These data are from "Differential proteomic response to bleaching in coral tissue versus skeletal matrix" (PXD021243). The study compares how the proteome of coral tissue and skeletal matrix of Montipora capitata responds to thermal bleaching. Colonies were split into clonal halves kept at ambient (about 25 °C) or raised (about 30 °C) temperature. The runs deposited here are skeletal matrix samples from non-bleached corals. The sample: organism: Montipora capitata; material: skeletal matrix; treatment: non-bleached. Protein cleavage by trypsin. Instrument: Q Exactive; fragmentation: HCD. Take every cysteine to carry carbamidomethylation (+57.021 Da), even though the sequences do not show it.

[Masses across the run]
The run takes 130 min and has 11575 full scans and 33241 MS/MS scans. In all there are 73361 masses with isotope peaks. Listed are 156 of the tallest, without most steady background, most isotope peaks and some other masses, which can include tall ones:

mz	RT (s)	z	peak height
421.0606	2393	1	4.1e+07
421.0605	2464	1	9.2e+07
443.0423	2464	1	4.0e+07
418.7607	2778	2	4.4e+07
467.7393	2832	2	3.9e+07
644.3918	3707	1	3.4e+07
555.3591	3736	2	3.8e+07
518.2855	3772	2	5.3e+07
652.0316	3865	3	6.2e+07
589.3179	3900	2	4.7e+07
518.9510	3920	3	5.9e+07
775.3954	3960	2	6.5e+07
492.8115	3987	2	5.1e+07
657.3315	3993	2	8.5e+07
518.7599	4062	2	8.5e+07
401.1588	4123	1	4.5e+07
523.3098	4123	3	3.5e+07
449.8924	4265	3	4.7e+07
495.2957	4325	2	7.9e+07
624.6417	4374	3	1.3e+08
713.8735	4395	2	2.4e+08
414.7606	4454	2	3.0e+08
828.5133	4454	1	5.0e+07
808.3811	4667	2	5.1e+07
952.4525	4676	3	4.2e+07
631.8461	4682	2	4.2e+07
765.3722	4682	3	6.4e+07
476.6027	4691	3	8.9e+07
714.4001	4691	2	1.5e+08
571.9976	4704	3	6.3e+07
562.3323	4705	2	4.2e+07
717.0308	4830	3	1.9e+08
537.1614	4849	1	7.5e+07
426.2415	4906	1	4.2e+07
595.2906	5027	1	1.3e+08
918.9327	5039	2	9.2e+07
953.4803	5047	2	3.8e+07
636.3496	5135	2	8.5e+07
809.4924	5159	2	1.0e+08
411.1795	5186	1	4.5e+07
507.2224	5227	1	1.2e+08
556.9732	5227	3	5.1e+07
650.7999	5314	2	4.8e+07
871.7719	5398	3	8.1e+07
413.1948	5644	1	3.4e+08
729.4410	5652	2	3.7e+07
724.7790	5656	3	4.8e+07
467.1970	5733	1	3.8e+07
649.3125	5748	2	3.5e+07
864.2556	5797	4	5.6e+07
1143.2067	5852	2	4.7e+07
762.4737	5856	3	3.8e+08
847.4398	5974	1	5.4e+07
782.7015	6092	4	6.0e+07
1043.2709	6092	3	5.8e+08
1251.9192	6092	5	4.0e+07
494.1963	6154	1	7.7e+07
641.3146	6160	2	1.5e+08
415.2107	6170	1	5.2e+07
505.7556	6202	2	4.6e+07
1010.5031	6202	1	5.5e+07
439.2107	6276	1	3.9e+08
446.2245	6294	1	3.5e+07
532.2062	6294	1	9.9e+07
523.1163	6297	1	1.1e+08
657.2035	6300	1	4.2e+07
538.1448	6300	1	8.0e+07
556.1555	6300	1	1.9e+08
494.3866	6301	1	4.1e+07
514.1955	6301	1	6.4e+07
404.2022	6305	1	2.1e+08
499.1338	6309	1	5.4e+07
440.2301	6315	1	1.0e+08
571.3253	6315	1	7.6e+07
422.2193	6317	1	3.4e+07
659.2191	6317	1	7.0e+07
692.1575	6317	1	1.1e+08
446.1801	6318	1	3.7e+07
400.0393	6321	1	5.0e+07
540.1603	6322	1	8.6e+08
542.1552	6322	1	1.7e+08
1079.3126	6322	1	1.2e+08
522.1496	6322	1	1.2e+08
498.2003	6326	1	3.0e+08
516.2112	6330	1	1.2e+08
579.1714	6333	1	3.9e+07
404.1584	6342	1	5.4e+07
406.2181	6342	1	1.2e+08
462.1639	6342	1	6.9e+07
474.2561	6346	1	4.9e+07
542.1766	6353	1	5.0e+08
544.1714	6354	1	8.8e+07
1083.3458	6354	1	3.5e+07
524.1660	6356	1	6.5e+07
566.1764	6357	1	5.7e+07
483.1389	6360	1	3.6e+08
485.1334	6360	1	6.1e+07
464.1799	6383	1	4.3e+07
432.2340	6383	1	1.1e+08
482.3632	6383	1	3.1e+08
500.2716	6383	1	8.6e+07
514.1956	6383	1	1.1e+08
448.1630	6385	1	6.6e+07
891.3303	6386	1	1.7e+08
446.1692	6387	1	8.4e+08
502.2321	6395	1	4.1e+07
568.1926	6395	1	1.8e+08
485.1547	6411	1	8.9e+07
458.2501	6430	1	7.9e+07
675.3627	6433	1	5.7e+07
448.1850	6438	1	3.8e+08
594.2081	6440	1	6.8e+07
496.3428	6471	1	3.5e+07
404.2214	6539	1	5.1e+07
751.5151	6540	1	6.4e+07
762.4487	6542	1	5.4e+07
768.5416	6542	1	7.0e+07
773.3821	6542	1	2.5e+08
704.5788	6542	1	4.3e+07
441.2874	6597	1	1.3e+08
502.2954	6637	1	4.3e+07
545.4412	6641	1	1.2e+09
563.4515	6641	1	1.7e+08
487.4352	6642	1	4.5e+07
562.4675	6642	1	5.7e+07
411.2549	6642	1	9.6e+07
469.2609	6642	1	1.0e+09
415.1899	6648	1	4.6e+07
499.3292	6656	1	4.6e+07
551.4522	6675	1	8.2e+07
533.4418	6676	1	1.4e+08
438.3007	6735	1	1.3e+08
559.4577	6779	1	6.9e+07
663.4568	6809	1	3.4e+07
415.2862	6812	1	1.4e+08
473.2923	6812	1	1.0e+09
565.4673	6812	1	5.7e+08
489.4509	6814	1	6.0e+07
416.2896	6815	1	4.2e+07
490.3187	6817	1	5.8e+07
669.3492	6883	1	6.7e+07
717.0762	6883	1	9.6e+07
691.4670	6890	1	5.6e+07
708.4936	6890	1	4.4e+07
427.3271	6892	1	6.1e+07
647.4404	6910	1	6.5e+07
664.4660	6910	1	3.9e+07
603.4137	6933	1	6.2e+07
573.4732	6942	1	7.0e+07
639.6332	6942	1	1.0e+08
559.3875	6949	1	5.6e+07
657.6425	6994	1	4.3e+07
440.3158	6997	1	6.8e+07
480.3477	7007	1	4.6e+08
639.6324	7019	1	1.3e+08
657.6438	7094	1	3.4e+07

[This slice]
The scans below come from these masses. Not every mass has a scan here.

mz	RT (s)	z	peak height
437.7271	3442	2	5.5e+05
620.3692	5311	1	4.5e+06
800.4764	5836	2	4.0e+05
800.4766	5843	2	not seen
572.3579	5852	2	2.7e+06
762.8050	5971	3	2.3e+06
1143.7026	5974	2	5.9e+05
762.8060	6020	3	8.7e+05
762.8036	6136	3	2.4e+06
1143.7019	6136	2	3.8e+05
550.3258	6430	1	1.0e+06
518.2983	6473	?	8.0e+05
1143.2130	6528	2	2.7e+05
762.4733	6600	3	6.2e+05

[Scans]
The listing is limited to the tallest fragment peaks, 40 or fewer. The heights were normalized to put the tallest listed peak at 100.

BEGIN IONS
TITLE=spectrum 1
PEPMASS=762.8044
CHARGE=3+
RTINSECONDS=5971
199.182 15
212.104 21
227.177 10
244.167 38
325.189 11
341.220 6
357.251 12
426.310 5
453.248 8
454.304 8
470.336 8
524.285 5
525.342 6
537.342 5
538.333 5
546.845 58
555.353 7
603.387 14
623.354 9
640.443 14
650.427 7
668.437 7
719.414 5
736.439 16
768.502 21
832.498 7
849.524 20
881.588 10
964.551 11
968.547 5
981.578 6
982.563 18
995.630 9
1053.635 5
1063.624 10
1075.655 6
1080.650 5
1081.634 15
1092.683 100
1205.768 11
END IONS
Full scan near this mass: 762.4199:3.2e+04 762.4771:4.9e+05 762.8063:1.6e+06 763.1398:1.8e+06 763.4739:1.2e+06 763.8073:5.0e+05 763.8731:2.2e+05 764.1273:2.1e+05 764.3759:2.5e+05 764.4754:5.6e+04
Proposed peptides:
#1 LLGGITIAQ[+0.9840]GGVLPNIQAVLLPK (more likely than not)
#2 LLGGITIAQGGVLPNIQAVLLPK at M+1 (less likely)
The extra dalton could be deamidation or an isotope peak.
Interpreted peaks (top candidate): 244.167: y2; 357.251: y3; 470.336: y4; 640.443: y6; 768.502: y7; 881.588: y8; 995.630: y9; 1092.683: y10; 546.845: y10++; 1205.768: y11; 603.387: y11++; 227.177: b2; 341.220: b4; 454.304: b5; 555.353: b6; 668.437: b7; 982.563: b11; 1081.634: b12; 1075.655: y10-NH3; 538.333: y10-NH3++; 537.342: b6-H2O; 650.427: b7-H2O; 964.551: b11-H2O; 1063.624: b12-H2O; 199.182: a2; 426.310: a5; 1053.635: a12; 212.104: internal-PN; 325.189: internal-LPN; 453.248: internal-PNIQ; 524.285: internal-PNIQA; 623.354: internal-PNIQAV

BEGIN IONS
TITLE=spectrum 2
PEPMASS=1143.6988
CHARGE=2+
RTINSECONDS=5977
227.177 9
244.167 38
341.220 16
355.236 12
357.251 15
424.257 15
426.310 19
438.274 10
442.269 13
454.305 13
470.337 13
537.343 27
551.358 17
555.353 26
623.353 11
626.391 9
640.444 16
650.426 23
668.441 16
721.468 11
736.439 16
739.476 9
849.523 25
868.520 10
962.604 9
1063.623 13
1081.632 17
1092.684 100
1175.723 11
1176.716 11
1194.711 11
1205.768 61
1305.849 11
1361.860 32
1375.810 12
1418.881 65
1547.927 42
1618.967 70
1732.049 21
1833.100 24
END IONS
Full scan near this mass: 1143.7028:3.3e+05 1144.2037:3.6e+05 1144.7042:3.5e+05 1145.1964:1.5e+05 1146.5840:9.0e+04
Proposed peptides:
#1 LLGGITIAQ[+0.9840]GGVLPNIQAVLLPK (almost certain)
Interpreted peaks: 244.167: y2; 357.251: y3; 470.337: y4; 640.444: y6; 1092.684: y10; 1205.768: y11; 1361.860: y13; 1418.881: y14; 1547.927: y15; 1618.967: y16; 1732.049: y17; 1833.100: y18; 227.177: b2; 341.220: b4; 454.305: b5; 555.353: b6; 668.441: b7; 739.476: b8; 868.520: b9; 1081.632: b12; 1194.711: b13; 537.343: b6-H2O; 650.426: b7-H2O; 721.468: b8-H2O; 1063.623: b12-H2O; 1176.716: b13-H2O; 426.310: a5; 424.257: internal-VLPN; 438.274: internal-LPNI; 623.353: internal-PNIQAV

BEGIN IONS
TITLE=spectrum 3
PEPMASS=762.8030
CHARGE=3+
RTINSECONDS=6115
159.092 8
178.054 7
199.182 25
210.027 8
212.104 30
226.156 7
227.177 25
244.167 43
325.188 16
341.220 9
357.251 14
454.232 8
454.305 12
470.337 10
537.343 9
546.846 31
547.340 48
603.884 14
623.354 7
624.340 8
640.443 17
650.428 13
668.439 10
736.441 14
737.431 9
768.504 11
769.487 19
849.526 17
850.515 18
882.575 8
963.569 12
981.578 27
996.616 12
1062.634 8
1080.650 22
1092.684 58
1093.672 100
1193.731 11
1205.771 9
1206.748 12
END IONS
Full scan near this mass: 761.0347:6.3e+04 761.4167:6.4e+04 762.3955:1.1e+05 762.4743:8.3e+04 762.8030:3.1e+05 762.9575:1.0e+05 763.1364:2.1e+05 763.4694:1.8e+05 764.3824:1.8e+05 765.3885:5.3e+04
The same neutral mass as scan 2, at another charge, but 2 min later. A modification may sit on another residue here, which would move the fragments between the two sites. Shared peaks include scan 2's b2, b4, b5, b7, y2, y3, y4 and y6.
Proposed peptides:
#1 LLGGITIAQGGVLPNIQ[+0.9840]AVLLPK (highly likely)
Interpreted peaks: 244.167: y2; 357.251: y3; 470.337: y4; 640.443: y6; 769.487: y7; 882.575: y8; 996.616: y9; 1093.672: y10; 547.340: y10++; 1206.748: y11; 603.884: y11++; 227.177: b2; 341.220: b4; 454.305: b5; 668.439: b7; 981.578: b11; 1080.650: b12; 1193.731: b13; 226.156: y2-H2O; 537.343: b6-H2O; 650.428: b7-H2O; 849.526: b9-H2O; 850.515: b9-NH3; 963.569: b11-H2O; 1062.634: b12-H2O; 199.182: a2; 212.104: internal-PN; 325.188: internal-LPN; 454.232: internal-PNIQ[+0.9840]; 624.340: internal-PNIQ[+0.9840]AV

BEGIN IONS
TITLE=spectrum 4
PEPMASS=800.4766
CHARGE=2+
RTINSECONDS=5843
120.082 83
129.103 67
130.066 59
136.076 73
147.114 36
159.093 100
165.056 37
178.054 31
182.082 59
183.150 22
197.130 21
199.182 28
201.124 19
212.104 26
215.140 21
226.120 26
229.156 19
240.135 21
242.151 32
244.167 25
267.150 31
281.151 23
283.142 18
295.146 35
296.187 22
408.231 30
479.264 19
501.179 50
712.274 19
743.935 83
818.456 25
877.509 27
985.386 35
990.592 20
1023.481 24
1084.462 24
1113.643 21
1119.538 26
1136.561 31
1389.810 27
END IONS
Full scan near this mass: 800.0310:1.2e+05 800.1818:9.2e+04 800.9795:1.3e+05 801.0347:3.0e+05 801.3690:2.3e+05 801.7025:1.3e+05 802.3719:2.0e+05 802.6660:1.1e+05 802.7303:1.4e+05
Proposed peptides:
#1 IPGGATLIFEVELIK (highly likely)
Interpreted peaks: 147.114: y1; 877.509: y7; 990.592: y8; 1389.810: y13; 743.935: y14++; 129.103: y1-H2O; 479.264: b6-H2O; 183.150: a2; 212.104: internal-PGG; 283.142: internal-PGGA; 120.082: immonium F

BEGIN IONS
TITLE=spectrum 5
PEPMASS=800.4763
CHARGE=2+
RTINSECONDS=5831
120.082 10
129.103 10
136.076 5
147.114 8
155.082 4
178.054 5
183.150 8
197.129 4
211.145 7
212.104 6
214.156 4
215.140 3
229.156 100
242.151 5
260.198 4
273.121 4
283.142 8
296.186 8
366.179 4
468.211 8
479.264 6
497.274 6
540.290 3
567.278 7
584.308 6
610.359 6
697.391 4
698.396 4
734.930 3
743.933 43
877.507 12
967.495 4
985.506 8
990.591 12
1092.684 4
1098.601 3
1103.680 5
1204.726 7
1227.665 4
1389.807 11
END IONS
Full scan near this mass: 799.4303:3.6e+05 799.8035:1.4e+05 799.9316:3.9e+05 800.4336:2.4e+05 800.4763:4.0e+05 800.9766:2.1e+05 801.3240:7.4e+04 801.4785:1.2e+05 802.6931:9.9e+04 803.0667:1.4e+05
The same precursor as scan 4 and at about the same time. Recurring here: that scan's y1, y7, y8, y13 and y14++.
Proposed peptides:
#1 IPGGATLIFEVELIK (almost certain)
Interpreted peaks: 147.114: y1; 260.198: y2; 877.507: y7; 990.591: y8; 1103.680: y9; 1204.726: y10; 1389.807: y13; 743.933: y14++; 211.145: b2; 497.274: b6; 610.359: b7; 1227.665: b12; 129.103: y1-H2O; 734.930: y14-H2O++; 479.264: b6-H2O; 183.150: a2; 155.082: internal-PG; 197.129: internal-TL-H2O; 212.104: internal-PGG; 215.140: internal-TL; 283.142: internal-PGGA; 120.082: immonium F

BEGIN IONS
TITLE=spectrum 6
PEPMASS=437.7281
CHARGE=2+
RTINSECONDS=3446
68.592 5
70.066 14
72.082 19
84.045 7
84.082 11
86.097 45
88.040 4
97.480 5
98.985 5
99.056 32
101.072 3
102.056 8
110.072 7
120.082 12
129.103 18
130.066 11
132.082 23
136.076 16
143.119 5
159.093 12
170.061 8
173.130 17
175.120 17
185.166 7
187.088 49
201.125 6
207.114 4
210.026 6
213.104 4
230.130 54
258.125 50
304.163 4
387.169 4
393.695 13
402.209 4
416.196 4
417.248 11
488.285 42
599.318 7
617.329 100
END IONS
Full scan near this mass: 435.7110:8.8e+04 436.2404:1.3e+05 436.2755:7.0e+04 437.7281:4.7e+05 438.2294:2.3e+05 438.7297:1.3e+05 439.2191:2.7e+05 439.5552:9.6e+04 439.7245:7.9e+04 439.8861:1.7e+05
Proposed peptides:
#1 WAEALRE (highly likely)
Interpreted peaks: 304.163: y2; 417.248: y3; 488.285: y4; 617.329: y5; 258.125: b2; 387.169: b3; 599.318: y5-H2O; 230.130: a2; 84.045: immonium E-H2O; 86.097: immonium L/I; 102.056: immonium E; 159.093: immonium W

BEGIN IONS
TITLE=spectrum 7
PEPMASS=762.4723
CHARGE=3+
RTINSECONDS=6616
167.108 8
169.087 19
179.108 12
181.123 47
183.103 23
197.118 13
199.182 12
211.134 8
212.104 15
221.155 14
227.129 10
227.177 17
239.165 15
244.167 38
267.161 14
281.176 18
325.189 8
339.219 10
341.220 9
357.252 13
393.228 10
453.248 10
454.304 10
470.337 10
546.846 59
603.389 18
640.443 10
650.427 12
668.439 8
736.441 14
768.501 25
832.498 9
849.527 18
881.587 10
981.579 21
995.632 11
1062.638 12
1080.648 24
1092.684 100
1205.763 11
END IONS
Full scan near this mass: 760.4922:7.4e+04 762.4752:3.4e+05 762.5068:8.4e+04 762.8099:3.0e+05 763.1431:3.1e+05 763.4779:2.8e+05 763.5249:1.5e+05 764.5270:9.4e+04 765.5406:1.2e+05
Compared with scan 2, this peptide measures about 0.99 Da lighter. Recurring here: scan 2's b5, b7, y2, y3, y4, y6, y10 and y11. Moved by the same mass: that scan's b12 to 1080.648.
Proposed peptides:
#1 LLGGITIAQGGVLPNIQAVLLPK (almost certain)
Interpreted peaks: 244.167: y2; 357.252: y3; 470.337: y4; 640.443: y6; 768.501: y7; 881.587: y8; 995.632: y9; 1092.684: y10; 546.846: y10++; 1205.763: y11; 603.389: y11++; 227.177: b2; 341.220: b4; 454.304: b5; 668.439: b7; 981.579: b11; 1080.648: b12; 650.427: b7-H2O; 849.527: b9-H2O; 1062.638: b12-H2O; 199.182: a2; 212.104: internal-PN; 325.189: internal-LPN; 453.248: internal-PNIQ

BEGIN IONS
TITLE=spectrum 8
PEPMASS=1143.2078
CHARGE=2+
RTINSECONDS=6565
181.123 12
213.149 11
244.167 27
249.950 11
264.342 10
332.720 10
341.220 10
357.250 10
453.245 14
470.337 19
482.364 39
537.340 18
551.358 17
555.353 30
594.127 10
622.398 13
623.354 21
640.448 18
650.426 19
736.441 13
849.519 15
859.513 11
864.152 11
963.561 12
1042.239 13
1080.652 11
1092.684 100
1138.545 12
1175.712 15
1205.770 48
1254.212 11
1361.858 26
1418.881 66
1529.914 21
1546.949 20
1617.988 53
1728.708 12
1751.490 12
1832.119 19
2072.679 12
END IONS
The same neutral mass as scan 7, at another charge. The peaks in common include that scan's b4, b12, y2, y3, y4, y6, y10 and y11.
Proposed peptides:
#1 LLGGITIAQGGVLPNIQAVLLPK (almost certain)
Interpreted peaks: 244.167: y2; 357.250: y3; 470.337: y4; 640.448: y6; 1092.684: y10; 1205.770: y11; 1361.858: y13; 1418.881: y14; 1546.949: y15; 1617.988: y16; 1832.119: y18; 341.220: b4; 555.353: b6; 1080.652: b12; 1529.914: y15-NH3; 537.340: b6-H2O; 650.426: b7-H2O; 849.519: b9-H2O; 963.561: b11-H2O; 1175.712: b13-H2O; 453.245: internal-PNIQ; 623.354: internal-PNIQAV

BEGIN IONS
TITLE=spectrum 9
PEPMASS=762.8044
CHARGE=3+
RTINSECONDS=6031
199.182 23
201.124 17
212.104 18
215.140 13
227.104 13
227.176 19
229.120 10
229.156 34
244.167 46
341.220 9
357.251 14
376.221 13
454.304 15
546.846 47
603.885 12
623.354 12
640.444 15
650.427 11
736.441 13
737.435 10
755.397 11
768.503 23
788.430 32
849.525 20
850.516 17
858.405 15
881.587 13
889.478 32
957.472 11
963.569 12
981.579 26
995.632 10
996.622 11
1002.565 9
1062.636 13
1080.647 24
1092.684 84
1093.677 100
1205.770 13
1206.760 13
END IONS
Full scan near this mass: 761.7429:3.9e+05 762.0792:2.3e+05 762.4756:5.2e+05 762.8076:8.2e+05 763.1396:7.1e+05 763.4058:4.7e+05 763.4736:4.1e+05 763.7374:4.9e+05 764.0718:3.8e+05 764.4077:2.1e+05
Proposed peptides:
#1 LLGGITIAQGGVLPNIQAVLLPK at M+1 (more likely than not)
Interpreted peaks: 244.167: y2; 357.251: y3; 640.444: y6; 768.503: y7; 881.587: y8; 995.632: y9; 1092.684: y10; 546.846: y10++; 1205.770: y11; 227.176: b2; 341.220: b4; 454.304: b5; 981.579: b11; 1080.647: b12; 650.427: b7-H2O; 849.525: b9-H2O; 850.516: b9-NH3; 963.569: b11-H2O; 1062.636: b12-H2O; 199.182: a2; 212.104: internal-PN; 215.140: internal-IT; 623.354: internal-PNIQAV

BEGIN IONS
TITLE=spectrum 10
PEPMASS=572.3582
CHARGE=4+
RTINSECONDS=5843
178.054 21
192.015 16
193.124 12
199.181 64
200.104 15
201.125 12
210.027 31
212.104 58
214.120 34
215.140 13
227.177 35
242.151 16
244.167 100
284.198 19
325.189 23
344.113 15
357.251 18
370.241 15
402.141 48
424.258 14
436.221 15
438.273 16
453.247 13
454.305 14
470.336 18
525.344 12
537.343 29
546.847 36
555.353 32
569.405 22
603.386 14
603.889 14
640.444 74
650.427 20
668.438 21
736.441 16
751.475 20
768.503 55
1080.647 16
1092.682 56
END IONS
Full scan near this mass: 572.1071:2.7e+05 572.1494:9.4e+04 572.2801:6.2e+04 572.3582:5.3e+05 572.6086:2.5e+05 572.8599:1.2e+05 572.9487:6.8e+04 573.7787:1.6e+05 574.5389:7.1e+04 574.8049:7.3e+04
Proposed peptides:
#1 LLGGITIAQGGVLPNIQAVLLPK at M+1 (almost certain)
Interpreted peaks: 244.167: y2; 357.251: y3; 470.336: y4; 569.405: y5; 640.444: y6; 768.503: y7; 1092.682: y10; 546.847: y10++; 603.386: y11++; 227.177: b2; 284.198: b3; 454.305: b5; 555.353: b6; 668.438: b7; 1080.647: b12; 751.475: y7-NH3; 537.343: b6-H2O; 650.427: b7-H2O; 199.181: a2; 200.104: internal-AQ; 212.104: internal-PN; 214.120: internal-GGV; 215.140: internal-IT; 242.151: internal-IQ; 325.189: internal-LPN; 424.258: internal-VLPN; 438.273: internal-LPNI; 453.247: internal-PNIQ; 603.889: y11++ iso1

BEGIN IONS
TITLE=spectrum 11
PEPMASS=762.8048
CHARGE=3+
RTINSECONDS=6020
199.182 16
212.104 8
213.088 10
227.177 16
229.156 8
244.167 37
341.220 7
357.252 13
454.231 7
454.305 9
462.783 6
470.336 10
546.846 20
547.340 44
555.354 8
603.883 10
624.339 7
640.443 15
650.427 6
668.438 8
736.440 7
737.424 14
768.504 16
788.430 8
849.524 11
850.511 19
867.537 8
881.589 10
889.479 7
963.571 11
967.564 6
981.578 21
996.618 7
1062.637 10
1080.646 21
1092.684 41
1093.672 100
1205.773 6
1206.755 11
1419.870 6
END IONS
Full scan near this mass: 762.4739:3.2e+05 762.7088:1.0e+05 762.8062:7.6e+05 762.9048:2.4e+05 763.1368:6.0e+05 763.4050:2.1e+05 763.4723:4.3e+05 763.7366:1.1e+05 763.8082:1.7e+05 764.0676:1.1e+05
The same precursor as scan 3, but 2 min earlier. A modification may sit on another residue here, which would move the fragments between the two sites. Shared peaks include that scan's y3, y4, y6, y9, y10, y10++, y11 and y11++.
Proposed peptides:
#1 LLGGITIAQGGVLPN[+0.9840]IQAVLLPK (almost certain)
Interpreted peaks: 244.167: y2; 357.252: y3; 470.336: y4; 640.443: y6; 768.504: y7; 881.589: y8; 996.618: y9; 1093.672: y10; 547.340: y10++; 1206.755: y11; 603.883: y11++; 1419.870: y14; 227.177: b2; 341.220: b4; 454.305: b5; 555.354: b6; 668.438: b7; 867.537: b9; 981.578: b11; 1080.646: b12; 650.427: b7-H2O; 849.524: b9-H2O; 850.511: b9-NH3; 963.571: b11-H2O; 1062.637: b12-H2O; 199.182: a2; 213.088: internal-PN[+0.9840]; 454.231: internal-PN[+0.9840]IQ; 624.339: internal-PN[+0.9840]IQAV

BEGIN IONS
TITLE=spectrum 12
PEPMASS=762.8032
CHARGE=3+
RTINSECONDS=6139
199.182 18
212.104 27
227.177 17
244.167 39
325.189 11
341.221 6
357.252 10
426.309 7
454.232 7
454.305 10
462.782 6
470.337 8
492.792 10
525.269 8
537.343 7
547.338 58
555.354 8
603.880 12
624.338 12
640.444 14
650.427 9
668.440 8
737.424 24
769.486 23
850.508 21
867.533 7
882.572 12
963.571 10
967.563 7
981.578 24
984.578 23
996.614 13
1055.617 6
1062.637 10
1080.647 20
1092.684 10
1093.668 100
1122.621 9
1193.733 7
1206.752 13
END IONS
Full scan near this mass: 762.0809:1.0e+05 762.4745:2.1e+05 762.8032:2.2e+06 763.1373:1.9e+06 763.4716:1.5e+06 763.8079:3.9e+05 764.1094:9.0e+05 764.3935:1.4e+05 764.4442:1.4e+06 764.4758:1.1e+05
Same precursor as scan 3 and at about the same time. Recurring here: that scan's y6, y7, y8, y9, y10, y10++, y11 and y11++.
Proposed peptides:
#1 LLGGITIAQGGVLPNIQ[+0.9840]AVLLPK (almost certain)
Interpreted peaks: 244.167: y2; 357.252: y3; 470.337: y4; 640.444: y6; 769.486: y7; 882.572: y8; 996.614: y9; 1093.668: y10; 547.338: y10++; 1206.752: y11; 603.880: y11++; 227.177: b2; 341.221: b4; 454.305: b5; 555.354: b6; 668.440: b7; 867.533: b9; 981.578: b11; 1080.647: b12; 1193.733: b13; 537.343: b6-H2O; 650.427: b7-H2O; 850.508: b9-NH3; 963.571: b11-H2O; 1062.637: b12-H2O; 199.182: a2; 426.309: a5; 212.104: internal-PN; 325.189: internal-LPN; 454.232: internal-PNIQ[+0.9840]; 525.269: internal-PNIQ[+0.9840]A; 624.338: internal-PNIQ[+0.9840]AV

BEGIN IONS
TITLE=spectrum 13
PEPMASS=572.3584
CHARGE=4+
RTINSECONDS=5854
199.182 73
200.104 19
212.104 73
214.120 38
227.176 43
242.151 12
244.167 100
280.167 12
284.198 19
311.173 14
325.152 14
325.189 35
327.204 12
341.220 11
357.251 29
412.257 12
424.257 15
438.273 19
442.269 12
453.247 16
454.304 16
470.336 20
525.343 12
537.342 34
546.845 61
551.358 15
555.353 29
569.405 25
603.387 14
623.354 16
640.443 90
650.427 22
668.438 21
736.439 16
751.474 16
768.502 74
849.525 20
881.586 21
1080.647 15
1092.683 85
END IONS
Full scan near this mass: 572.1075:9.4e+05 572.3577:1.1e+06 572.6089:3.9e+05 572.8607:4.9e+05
Proposed peptides:
#1 LLGGITIAQGGVLPNIQAVLLPK at M+1 (almost certain)
Interpreted peaks: 244.167: y2; 357.251: y3; 470.336: y4; 569.405: y5; 640.443: y6; 768.502: y7; 881.586: y8; 1092.683: y10; 546.845: y10++; 603.387: y11++; 227.176: b2; 284.198: b3; 341.220: b4; 454.304: b5; 555.353: b6; 668.438: b7; 1080.647: b12; 751.474: y7-NH3; 537.342: b6-H2O; 650.427: b7-H2O; 849.525: b9-H2O; 199.182: a2; 200.104: internal-AQ; 212.104: internal-PN; 214.120: internal-GGV; 242.151: internal-IQ; 325.189: internal-LPN; 327.204: internal-GGVL; 412.257: internal-IQAV; 424.257: internal-VLPN; 438.273: internal-LPNI; 453.247: internal-PNIQ; 623.354: internal-PNIQAV

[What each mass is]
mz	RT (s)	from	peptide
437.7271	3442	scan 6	WAEALRE
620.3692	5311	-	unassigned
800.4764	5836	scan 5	IPGGATLIFEVELIK
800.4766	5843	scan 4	IPGGATLIFEVELIK
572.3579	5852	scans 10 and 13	LLGGITIAQGGVLPNIQAVLLPK at M+1
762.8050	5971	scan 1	LLGGITIAQ[+0.9840]GGVLPNIQAVLLPK (uncertain)
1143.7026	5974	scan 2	LLGGITIAQ[+0.9840]GGVLPNIQAVLLPK
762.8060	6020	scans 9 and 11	LLGGITIAQGGVLPN[+0.9840]IQAVLLPK
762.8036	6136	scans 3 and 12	LLGGITIAQGGVLPNIQ[+0.9840]AVLLPK
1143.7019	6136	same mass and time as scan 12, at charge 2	LLGGITIAQGGVLPNIQ[+0.9840]AVLLPK
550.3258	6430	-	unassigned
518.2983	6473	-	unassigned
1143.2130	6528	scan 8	LLGGITIAQGGVLPNIQAVLLPK
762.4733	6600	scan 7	LLGGITIAQGGVLPNIQAVLLPK